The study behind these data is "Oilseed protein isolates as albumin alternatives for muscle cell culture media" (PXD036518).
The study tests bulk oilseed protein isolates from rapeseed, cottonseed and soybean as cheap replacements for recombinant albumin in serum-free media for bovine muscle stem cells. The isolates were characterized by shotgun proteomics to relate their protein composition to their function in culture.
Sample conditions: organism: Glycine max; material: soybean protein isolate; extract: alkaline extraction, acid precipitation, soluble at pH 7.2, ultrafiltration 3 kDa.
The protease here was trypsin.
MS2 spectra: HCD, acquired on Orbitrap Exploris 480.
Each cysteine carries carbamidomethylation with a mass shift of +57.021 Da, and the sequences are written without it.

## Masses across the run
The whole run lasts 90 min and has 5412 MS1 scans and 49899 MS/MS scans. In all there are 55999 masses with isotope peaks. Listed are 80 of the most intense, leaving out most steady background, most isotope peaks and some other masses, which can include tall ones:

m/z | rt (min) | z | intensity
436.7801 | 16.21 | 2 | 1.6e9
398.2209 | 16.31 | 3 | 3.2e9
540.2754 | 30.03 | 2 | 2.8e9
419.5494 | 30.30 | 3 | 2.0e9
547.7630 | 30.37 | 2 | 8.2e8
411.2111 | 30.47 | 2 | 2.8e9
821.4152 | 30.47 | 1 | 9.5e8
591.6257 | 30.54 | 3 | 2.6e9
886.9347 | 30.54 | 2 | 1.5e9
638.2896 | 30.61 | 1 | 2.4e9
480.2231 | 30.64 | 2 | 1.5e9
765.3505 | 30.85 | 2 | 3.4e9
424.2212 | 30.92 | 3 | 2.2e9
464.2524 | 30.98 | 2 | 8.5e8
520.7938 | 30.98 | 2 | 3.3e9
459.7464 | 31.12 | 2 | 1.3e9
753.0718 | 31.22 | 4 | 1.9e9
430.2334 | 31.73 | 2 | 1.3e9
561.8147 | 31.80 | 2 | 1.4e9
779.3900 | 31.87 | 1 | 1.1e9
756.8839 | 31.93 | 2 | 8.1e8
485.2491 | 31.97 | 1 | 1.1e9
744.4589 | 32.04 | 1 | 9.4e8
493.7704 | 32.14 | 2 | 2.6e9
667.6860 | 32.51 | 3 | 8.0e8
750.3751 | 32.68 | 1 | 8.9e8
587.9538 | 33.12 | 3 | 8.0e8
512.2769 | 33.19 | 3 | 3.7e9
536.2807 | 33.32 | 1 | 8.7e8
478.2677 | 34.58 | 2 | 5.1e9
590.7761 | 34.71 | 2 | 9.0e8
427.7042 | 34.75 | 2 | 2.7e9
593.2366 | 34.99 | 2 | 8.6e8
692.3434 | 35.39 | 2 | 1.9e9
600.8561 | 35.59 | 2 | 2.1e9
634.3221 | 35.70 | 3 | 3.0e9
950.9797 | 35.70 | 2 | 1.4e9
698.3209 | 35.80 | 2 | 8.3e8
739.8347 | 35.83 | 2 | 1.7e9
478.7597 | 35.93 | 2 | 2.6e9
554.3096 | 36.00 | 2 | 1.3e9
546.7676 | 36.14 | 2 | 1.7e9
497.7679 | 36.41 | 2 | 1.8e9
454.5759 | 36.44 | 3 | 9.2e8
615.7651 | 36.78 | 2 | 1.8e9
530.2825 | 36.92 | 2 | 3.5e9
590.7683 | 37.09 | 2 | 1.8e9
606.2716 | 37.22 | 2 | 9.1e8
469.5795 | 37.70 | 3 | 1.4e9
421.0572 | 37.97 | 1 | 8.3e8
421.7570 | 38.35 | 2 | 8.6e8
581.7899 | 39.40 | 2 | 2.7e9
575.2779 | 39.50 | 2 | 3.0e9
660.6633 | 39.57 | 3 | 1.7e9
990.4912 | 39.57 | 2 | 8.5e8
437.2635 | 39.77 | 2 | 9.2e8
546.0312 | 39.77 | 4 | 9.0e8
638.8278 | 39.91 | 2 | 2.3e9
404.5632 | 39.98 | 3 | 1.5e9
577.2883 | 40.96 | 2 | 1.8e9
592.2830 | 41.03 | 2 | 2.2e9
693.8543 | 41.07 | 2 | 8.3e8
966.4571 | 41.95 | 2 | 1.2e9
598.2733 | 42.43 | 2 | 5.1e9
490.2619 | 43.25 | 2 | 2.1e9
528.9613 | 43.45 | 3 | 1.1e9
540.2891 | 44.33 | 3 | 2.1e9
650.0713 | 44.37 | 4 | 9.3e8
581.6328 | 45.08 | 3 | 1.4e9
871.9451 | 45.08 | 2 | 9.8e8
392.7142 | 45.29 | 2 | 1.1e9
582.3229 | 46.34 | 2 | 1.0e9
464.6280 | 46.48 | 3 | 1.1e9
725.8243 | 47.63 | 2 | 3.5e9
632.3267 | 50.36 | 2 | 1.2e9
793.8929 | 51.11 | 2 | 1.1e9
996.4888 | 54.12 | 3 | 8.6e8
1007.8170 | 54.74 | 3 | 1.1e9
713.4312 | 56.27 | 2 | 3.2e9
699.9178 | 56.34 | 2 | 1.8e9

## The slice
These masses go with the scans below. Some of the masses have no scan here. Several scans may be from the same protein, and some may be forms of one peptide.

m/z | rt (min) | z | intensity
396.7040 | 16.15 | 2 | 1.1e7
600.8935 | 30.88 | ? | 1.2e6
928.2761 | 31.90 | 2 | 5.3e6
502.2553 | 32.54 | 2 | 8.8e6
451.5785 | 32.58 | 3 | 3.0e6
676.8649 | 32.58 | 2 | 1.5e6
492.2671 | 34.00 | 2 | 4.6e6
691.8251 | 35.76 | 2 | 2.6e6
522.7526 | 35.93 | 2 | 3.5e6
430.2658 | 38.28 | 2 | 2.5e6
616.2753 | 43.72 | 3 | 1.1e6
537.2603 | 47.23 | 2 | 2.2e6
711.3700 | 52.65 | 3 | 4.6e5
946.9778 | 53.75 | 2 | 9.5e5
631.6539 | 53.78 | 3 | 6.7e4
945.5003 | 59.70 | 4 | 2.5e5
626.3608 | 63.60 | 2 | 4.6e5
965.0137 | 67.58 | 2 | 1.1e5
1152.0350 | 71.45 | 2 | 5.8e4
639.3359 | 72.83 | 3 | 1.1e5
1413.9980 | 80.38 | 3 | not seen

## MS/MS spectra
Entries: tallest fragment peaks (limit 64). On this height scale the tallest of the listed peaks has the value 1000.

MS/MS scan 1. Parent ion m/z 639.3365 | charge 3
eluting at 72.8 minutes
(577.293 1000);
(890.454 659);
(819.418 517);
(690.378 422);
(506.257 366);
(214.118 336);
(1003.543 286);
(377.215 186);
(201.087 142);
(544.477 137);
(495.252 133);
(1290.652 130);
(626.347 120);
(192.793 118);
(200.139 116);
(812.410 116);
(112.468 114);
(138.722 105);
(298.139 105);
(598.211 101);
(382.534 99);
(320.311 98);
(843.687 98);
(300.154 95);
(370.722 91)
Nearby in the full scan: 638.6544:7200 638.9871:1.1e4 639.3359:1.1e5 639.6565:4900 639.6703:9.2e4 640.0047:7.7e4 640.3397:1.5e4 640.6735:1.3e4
Candidate: none found

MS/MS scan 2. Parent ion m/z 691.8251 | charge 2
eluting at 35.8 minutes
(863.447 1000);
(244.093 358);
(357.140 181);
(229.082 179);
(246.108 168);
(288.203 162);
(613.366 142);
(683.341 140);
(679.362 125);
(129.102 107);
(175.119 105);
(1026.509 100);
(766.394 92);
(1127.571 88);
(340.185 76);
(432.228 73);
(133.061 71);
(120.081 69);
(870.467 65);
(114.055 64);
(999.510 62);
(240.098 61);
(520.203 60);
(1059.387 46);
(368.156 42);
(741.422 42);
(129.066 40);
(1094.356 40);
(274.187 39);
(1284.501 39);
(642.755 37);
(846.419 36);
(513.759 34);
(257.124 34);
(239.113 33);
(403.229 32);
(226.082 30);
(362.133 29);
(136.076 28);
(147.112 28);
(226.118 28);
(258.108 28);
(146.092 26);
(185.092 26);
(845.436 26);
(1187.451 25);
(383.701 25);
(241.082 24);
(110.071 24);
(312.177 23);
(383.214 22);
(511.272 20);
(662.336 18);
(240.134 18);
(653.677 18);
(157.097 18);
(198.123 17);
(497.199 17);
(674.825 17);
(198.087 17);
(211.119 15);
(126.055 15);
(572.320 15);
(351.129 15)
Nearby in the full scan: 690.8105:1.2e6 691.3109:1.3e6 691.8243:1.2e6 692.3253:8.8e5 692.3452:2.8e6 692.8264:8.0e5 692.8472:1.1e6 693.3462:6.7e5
Candidate: [Acetyl]-ADQYPSPAQAHR (confident)
Identified fragments: imm H 110.071 | b_1+ 114.055 | imm Y 136.076 | internal-PS-CO 157.097 | y_1+ 175.119 | internal-PS 185.092 | b_2+ 229.082 | internal-DQ 244.093 | y_2+ 312.177 | y_6++ 340.185 | b_3+ 357.140 | y_3+ 383.214 | y_7++ 383.701 | y_8++ 432.228 | y_4+ 511.272 | y_9++ 513.759 | b_4+ 520.203 | y_6-NH3+ 662.336 | y_6+ 679.362 | y_7+ 766.394 | y_8-H2O+ 845.436 | y_8-NH3+ 846.419 | y_8+ 863.447 | y_9+ 1026.509
Probably mixed in: QQQEEQPLEVR/2 at m/z 692.34, with b_2+ 257.124 | y_2+ 274.187 | y_3+ 403.229 | y_5+ 613.366 | y_6+ 741.422 | y_7+ 870.467 | y_8+ 999.510 | y_9+ 1127.571

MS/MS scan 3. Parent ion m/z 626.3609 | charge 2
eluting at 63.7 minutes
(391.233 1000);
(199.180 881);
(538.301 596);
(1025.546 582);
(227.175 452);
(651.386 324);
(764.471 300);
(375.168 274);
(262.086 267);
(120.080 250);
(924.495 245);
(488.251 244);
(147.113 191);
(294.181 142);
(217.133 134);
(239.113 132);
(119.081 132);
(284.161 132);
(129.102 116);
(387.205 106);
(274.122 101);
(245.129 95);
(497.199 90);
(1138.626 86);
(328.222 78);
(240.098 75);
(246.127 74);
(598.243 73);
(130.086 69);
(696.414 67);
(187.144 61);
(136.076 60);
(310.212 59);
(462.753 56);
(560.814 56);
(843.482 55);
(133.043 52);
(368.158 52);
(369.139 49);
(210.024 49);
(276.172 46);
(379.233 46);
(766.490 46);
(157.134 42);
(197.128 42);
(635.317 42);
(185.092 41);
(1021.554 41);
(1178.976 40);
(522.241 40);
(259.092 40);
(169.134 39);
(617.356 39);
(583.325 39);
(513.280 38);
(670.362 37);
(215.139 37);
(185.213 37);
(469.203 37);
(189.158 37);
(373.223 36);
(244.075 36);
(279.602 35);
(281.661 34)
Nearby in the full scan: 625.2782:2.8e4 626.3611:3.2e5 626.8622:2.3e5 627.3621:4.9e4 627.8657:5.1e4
Candidate: LLTCIIFPFK (confident)
Identified fragments: imm F 120.080 | y_1-H2O+ 129.102 | y_1-NH3+ 130.086 | imm C(cam) 133.043 | y_1+ 147.113 | internal-LT-CO 187.144 | internal-LT-H2O 197.128 | a_2+ 199.180 | internal-LT 215.139 | internal-FP-CO 217.133 | b_2+ 227.175 | internal-TC-H2O 244.075 | internal-FP 245.129 | internal-CI-CO 246.127 | internal-TC 262.086 | internal-CI 274.122 | y_2-H2O+ 276.172 | y_2+ 294.181 | b_3-H2O+ 310.212 | b_3+ 328.222 | y_3-H2O+ 373.223 | internal-LTC 375.168 | internal-CII 387.205 | y_3+ 391.233 | y_7++ 462.753 | b_4+ 488.251 | y_8++ 513.280 | y_4+ 538.301 | y_9-H2O++ 560.814 | b_5-H2O+ 583.325 | precursor-H2O++ 617.356 | y_5+ 651.386 | b_6-H2O+ 696.414 | y_6+ 764.471 | b_7-H2O+ 843.482 | y_7+ 924.495 | y_8+ 1025.546 | y_9+ 1138.626

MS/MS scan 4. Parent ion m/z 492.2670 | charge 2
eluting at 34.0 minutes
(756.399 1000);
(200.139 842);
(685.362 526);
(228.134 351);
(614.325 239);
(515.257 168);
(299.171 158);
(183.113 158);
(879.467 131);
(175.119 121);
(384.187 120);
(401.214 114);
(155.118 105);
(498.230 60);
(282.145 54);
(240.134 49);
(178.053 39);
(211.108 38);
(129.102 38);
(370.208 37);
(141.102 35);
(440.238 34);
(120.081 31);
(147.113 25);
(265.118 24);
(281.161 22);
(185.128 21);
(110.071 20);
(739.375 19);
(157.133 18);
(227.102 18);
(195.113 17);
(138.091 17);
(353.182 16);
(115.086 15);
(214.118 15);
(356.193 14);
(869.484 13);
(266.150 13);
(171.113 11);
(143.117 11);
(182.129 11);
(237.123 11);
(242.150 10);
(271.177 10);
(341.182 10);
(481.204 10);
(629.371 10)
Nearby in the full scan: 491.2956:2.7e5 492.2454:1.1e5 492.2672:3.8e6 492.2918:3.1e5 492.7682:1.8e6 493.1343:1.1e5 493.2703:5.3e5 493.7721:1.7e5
Candidate: NLAAVNPER (confident)
Identified fragments: internal-AV-CO 143.117 | internal-LA-CO 157.133 | internal-AV 171.113 | y_1+ 175.119 | internal-LA 185.128 | a_2+ 200.139 | b_2-NH3+ 211.108 | internal-VN 214.118 | internal-PE 227.102 | b_2+ 228.134 | internal-AAV 242.150 | a_3+ 271.177 | b_3-H2O+ 281.161 | b_3-NH3+ 282.145 | b_3+ 299.171 | b_4-NH3+ 353.182 | internal-AAVN 356.193 | b_4+ 370.208 | y_3-NH3+ 384.187 | y_3+ 401.214 | y_4-NH3+ 498.230 | y_4+ 515.257 | y_5+ 614.325 | y_6+ 685.362 | y_7-NH3+ 739.375 | y_7+ 756.399 | y_8+ 869.484

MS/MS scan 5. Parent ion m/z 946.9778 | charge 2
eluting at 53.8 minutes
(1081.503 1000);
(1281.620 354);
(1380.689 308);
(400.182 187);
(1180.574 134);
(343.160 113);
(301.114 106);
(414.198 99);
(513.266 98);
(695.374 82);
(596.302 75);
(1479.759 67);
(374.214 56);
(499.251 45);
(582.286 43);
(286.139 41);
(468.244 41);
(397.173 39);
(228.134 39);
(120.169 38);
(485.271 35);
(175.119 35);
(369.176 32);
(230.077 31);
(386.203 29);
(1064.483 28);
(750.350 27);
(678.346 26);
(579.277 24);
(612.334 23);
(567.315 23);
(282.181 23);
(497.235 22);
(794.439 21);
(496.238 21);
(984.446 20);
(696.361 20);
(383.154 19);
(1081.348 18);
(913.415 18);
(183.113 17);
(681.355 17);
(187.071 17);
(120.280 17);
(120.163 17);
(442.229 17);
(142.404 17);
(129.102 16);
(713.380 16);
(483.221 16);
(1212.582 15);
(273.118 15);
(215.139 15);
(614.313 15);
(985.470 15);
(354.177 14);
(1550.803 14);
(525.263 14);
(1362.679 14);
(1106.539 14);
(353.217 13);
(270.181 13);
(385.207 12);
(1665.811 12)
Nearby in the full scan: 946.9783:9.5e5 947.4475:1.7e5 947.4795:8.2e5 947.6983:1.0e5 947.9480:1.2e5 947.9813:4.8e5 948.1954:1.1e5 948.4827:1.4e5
Candidate: INDAVVTVPAYFNDAQR (confident)
Identified fragments: y_1+ 175.119 | internal-DA 187.071 | b_2+ 228.134 | internal-ND 230.077 | internal-AVV 270.181 | internal-DAV 286.139 | internal-NDA 301.114 | b_3+ 343.160 | y_3+ 374.214 | internal-DAVV 385.207 | a_4+ 386.203 | b_4-NH3+ 397.173 | internal-NDAV 400.182 | b_4+ 414.198 | a_5+ 485.271 | b_5-NH3+ 496.238 | b_5+ 513.266 | b_6+ 612.334 | b_7-H2O+ 695.374 | b_7-NH3+ 696.361 | b_7+ 713.380 | y_6+ 750.350 | b_8-H2O+ 794.439 | y_7+ 913.415 | y_8+ 984.446 | y_9-NH3+ 1064.483 | y_9+ 1081.503 | y_10+ 1180.574 | y_11+ 1281.620 | y_12-H2O+ 1362.679 | y_12+ 1380.689 | y_13+ 1479.759 | y_14+ 1550.803 | y_15+ 1665.811

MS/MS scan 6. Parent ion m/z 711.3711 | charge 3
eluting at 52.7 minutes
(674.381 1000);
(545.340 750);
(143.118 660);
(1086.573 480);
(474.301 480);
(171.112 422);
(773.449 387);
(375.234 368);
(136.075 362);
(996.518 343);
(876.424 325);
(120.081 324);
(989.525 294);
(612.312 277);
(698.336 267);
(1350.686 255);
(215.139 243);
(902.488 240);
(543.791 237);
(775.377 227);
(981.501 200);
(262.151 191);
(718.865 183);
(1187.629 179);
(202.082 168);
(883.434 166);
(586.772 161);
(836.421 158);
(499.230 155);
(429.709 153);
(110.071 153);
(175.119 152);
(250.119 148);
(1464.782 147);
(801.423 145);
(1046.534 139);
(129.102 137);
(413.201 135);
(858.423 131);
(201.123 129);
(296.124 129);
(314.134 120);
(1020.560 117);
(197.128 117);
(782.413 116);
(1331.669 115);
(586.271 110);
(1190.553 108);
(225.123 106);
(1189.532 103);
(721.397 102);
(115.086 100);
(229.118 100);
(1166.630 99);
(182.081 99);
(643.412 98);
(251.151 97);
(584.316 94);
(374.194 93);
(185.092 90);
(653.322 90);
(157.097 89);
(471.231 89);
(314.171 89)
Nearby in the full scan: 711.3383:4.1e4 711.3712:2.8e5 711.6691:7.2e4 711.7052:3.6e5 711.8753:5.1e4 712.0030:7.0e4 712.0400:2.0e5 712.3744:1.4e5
Candidate: VAPTYHLYTPSEVEAVISR (confident)
Identified fragments: imm H 110.071 | imm Y 136.075 | a_2+ 143.118 | internal-PS-CO 157.097 | b_2+ 171.112 | y_1+ 175.119 | internal-PS 185.092 | internal-IS 201.123 | internal-EV 229.118 | internal-HL 251.151 | y_2+ 262.151 | internal-PSE-H2O 296.124 | internal-PSE 314.134 | y_3+ 375.234 | internal-PSEV 413.201 | y_4+ 474.301 | internal-PTYH 499.230 | y_10++ 543.791 | y_5+ 545.340 | internal-PTYHL 612.312 | y_6+ 674.381 | y_7+ 773.449 | internal-PTYHLY 775.377 | b_7+ 782.413 | y_8+ 902.488 | y_17++ 981.501 | y_9+ 989.525 | b_9+ 1046.534 | y_10+ 1086.573 | y_11+ 1187.629 | y_12+ 1350.686

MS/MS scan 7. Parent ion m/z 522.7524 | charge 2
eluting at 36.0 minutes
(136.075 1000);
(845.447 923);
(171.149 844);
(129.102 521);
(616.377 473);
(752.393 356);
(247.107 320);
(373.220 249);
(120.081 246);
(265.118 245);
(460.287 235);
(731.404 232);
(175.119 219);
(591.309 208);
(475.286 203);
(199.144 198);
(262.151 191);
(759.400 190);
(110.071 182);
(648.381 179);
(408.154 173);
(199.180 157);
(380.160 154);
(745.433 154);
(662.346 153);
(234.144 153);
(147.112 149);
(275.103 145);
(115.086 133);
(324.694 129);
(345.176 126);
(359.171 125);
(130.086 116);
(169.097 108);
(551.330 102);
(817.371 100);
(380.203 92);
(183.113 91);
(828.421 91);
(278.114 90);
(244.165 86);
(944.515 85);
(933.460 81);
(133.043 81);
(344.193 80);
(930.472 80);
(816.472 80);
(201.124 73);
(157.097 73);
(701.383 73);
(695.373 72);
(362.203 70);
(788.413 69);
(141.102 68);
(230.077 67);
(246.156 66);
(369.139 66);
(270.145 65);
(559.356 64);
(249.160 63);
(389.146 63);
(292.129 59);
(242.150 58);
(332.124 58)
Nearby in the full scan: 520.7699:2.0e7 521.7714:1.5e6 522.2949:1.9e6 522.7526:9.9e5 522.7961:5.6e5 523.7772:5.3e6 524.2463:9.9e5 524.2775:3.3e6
Candidate: EYGGYLQSK (confident)
Identified fragments: y_1-H2O+ 129.102 | y_1-NH3+ 130.086 | imm Y 136.075 | y_1+ 147.112 | y_2+ 234.144 | a_2+ 265.118 | b_2-H2O+ 275.103 | internal-YGG 278.114 | b_3-H2O+ 332.124 | y_3-H2O+ 344.193 | y_3-NH3+ 345.176 | y_3+ 362.203 | b_4-H2O+ 389.146 | y_4+ 475.286 | y_6+ 695.373 | y_7+ 752.393

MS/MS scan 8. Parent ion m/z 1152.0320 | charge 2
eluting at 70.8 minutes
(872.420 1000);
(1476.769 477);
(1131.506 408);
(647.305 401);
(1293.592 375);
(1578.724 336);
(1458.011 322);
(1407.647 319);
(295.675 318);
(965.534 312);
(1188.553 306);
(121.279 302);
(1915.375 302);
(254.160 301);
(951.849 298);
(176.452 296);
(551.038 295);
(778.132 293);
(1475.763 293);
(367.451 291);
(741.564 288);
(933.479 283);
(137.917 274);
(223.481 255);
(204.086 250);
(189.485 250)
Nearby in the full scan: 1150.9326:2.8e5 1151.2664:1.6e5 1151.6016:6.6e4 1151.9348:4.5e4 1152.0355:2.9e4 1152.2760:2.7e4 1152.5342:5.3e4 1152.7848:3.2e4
Candidate: no peptide assigned

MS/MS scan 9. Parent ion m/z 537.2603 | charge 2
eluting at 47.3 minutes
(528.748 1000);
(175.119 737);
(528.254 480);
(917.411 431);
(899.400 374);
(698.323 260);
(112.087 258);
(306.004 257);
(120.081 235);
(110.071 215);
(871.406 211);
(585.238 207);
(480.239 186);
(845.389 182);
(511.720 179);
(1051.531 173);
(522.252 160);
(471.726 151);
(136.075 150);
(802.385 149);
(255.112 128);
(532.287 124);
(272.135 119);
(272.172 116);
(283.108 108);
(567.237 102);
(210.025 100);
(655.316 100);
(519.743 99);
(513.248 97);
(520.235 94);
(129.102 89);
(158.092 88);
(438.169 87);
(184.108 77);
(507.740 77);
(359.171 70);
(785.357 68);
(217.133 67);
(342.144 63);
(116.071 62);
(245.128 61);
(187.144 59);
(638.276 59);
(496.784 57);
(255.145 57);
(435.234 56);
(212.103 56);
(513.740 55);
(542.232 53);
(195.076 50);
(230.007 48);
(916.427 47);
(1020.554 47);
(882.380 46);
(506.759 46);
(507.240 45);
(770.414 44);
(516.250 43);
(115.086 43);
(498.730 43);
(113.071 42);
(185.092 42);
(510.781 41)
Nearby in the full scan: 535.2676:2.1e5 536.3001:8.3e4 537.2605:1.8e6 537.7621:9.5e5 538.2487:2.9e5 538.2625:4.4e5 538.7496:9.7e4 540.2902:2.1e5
Candidate: RDSGPSGGANR (possible)
Identified fragments: imm R-NH3 112.087 | y_1-NH3+ 158.092 | y_1+ 175.119 | internal-PS 185.092 | b_2-NH3+ 255.112 | b_2+ 272.135 | b_3-NH3+ 342.144 | b_3+ 359.171 | b_5+ 513.248 | precursor-H2O++ 528.254 | precursor-NH3++ 528.748 | y_8-NH3+ 698.323 | b_9+ 785.357 | y_9+ 802.385 | a_10+ 871.406 | b_10-NH3+ 882.380 | b_10+ 899.400 | y_10+ 917.411

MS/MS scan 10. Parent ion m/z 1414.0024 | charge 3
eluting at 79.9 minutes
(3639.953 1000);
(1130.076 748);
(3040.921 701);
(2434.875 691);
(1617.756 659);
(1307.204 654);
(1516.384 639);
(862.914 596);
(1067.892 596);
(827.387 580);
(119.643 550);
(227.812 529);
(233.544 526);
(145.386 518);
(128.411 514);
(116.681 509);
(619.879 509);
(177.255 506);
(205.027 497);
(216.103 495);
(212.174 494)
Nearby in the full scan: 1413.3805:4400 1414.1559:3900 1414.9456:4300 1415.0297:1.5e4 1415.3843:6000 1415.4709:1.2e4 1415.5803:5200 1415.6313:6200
Candidate: no reliable match

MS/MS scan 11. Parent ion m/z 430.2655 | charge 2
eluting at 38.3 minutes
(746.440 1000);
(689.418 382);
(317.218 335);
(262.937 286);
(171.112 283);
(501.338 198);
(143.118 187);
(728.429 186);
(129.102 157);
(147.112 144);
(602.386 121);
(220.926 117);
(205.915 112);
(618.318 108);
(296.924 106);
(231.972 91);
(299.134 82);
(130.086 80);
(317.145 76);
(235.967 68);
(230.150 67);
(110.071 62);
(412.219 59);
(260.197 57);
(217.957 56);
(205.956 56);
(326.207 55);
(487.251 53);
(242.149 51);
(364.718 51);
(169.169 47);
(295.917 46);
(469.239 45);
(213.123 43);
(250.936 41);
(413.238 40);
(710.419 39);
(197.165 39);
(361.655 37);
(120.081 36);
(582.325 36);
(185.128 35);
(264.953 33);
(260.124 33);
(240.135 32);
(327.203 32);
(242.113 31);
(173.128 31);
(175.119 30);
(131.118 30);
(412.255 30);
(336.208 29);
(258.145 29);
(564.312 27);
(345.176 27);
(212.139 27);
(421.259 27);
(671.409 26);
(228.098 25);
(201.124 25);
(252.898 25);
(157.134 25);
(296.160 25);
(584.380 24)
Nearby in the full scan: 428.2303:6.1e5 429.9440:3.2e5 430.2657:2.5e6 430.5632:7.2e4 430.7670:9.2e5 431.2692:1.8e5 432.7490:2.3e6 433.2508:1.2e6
Candidate: LGSTAIGLK (probable)
Identified fragments: y_1-H2O+ 129.102 | y_1-NH3+ 130.086 | a_2+ 143.118 | y_1+ 147.112 | internal-AI-CO 157.134 | b_2+ 171.112 | internal-AI 185.128 | a_3+ 230.150 | b_3-H2O+ 240.135 | internal-STA-H2O 242.113 | internal-AIG 242.149 | b_3+ 258.145 | internal-STA 260.124 | y_2+ 260.197 | internal-GSTA 317.145 | y_3+ 317.218 | y_7-H2O++ 336.208 | y_8-H2O++ 364.718 | b_5-H2O+ 412.219 | precursor-H2O++ 421.259 | y_5+ 501.338 | b_7-H2O+ 582.325 | y_6-H2O+ 584.380 | y_6+ 602.386 | y_7-H2O+ 671.409 | y_7+ 689.418 | y_8-H2O+ 728.429 | y_8+ 746.440

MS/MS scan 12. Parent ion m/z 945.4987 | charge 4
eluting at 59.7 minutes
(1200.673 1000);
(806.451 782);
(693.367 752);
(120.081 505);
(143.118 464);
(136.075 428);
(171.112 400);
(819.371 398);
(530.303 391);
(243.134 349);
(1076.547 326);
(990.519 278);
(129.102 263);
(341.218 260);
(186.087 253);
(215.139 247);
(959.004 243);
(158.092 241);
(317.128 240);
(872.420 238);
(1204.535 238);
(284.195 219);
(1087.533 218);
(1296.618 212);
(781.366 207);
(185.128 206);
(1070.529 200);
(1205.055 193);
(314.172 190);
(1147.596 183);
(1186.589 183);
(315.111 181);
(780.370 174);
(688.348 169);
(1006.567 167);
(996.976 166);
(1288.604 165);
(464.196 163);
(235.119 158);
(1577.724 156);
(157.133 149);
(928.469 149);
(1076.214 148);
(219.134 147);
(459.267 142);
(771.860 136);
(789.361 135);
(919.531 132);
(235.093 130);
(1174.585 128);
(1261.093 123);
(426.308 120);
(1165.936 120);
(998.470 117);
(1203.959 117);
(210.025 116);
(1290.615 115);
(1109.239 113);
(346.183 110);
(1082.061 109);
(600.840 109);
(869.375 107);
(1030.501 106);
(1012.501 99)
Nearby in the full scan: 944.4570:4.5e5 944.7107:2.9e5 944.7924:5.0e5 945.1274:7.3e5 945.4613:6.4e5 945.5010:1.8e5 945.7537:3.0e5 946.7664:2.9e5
Candidate: no reliable match

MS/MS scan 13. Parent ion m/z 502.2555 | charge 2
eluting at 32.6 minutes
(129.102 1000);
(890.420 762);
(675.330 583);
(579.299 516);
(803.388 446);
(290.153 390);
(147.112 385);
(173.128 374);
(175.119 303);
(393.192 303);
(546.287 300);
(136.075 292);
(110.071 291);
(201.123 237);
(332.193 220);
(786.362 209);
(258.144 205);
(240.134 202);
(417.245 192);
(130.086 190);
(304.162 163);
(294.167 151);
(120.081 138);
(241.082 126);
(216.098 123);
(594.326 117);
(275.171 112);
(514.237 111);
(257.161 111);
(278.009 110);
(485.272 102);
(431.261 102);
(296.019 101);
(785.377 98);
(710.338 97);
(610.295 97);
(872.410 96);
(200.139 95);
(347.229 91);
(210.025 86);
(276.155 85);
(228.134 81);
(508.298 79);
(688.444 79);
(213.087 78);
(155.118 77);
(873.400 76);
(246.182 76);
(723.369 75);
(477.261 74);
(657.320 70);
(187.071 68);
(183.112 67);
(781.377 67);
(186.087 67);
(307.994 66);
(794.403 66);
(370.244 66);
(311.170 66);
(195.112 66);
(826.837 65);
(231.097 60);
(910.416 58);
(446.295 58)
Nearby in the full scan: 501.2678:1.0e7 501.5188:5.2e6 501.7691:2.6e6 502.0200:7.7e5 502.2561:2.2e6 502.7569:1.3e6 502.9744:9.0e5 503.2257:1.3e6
Candidate: LSQEEIER (confident)
Identified fragments: a_2+ 173.128 | y_1+ 175.119 | b_2-H2O+ 183.112 | b_2+ 201.123 | y_2+ 304.162 | b_3-H2O+ 311.170 | y_6-H2O++ 393.192 | y_3+ 417.245 | y_4+ 546.287 | y_5-H2O+ 657.320 | y_5+ 675.330 | y_6-H2O+ 785.377 | y_6-NH3+ 786.362 | y_6+ 803.388 | y_7-H2O+ 872.410 | y_7-NH3+ 873.400 | y_7+ 890.420

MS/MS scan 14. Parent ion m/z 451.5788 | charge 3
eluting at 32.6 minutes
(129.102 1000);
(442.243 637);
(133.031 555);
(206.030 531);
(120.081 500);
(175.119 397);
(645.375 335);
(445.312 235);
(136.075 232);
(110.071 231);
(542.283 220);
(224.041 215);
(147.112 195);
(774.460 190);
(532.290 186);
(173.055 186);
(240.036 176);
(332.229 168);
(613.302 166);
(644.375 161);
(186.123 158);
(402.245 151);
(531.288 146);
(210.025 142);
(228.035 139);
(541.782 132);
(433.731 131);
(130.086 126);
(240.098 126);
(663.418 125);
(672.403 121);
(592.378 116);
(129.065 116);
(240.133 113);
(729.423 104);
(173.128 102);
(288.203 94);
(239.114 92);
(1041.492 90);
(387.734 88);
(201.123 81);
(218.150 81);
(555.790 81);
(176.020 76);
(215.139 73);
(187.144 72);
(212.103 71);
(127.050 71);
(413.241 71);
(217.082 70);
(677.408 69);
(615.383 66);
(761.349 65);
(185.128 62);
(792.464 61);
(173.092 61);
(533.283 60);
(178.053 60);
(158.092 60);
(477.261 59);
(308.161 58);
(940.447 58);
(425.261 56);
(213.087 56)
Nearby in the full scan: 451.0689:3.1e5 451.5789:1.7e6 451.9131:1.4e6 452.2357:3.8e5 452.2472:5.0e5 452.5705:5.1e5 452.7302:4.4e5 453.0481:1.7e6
Candidate: MKETAEAFLGKK (confident)
Identified fragments: imm F 120.081 | y_1-H2O+ 129.102 | y_1-NH3+ 130.086 | y_1+ 147.112 | y_3+ 332.229 | y_4+ 445.312 | y_5+ 592.378 | y_6+ 663.418 | b_7+ 761.349 | y_7+ 792.464

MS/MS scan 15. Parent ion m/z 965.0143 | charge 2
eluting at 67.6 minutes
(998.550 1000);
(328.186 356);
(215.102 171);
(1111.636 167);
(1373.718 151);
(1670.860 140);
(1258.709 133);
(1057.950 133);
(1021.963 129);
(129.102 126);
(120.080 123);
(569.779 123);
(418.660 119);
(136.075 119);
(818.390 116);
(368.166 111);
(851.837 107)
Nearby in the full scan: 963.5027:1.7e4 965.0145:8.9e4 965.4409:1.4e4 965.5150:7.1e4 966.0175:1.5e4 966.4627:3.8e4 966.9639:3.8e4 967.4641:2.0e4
Candidate: IVDVEDFLPAEAAIDAIK (probable)
Identified fragments: imm F 120.080 | y_1-H2O+ 129.102 | internal-VD 215.102 | b_3+ 328.186 | b_7+ 818.390 | y_10+ 998.550 | y_11+ 1111.636 | y_12+ 1258.709 | y_13+ 1373.718

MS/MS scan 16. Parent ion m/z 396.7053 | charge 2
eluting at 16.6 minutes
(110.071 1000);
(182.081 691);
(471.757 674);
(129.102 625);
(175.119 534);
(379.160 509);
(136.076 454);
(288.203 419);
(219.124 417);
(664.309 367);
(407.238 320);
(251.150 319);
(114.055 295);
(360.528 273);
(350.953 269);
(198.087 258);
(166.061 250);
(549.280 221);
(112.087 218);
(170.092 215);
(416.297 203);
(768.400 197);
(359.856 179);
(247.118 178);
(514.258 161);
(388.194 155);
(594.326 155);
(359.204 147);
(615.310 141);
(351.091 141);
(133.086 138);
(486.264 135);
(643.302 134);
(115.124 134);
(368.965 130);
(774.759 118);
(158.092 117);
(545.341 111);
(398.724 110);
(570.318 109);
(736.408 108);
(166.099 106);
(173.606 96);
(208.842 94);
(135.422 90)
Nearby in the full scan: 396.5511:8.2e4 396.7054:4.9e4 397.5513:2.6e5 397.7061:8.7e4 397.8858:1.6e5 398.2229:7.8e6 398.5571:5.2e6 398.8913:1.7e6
Candidate: unidentified

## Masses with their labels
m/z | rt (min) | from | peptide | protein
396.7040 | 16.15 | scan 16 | unknown | -
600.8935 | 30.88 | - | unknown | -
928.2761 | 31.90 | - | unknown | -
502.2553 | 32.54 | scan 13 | LSQEEIER | Uncharacterized protein (I1K668)
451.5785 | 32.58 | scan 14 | MKETAEAFLGKK | Uncharacterized protein (I1K668)
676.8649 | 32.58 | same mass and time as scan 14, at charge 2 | MKETAEAFLGKK | Uncharacterized protein (I1K668)
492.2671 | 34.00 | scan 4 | NLAAVNPER | Uncharacterized protein (I1K668)
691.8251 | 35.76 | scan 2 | [Acetyl]-ADQYPSPAQAHR | Oleosin (I1K198)
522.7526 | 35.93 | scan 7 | EYGGYLQSK | Oleosin (I1K198)
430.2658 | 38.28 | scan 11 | LGSTAIGLK | PAE1
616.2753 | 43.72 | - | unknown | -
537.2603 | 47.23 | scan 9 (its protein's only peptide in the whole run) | RDSGPSGGANR (uncertain) | Retrotransposon gag domain-containing protein (A0ABM2YN00), if the peptide is right (rests on one peptide)
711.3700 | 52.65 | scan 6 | VAPTYHLYTPSEVEAVISR | PAE1
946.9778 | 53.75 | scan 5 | INDAVVTVPAYFNDAQR | Uncharacterized protein (I1K668)
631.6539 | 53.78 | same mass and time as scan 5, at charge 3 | INDAVVTVPAYFNDAQR | Uncharacterized protein (I1K668)
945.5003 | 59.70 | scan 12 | unknown | -
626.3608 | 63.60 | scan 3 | LLTCIIFPFK | WBb98N11.9 protein (C6T049)
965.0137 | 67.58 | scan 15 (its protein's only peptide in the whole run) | IVDVEDFLPAEAAIDAIK | inorganic diphosphatase (C6SYN5) (rests on one peptide)
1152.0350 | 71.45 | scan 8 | unknown | -
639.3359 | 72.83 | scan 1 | unknown | -
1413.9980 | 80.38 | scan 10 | unknown | -

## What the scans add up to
- Scans 2 and 7: 2 peptides of Oleosin (LOC100809872, I1K198). These scans cover residues 2-13 and 147-155 of its 163 residues.
- Scans 4, 5, 13 and 14: 4 peptides of Uncharacterized protein (GLYMA_05G219600, I1K668). These scans cover residues 123-131, 194-222 and 576-583 of its 701 residues.
- Scans 6 and 11: 2 peptides of Proteasome subunit alpha type-5 (PAE1, Q9M4T8). These scans cover residues 33-41 and 218-236 of its 237 residues.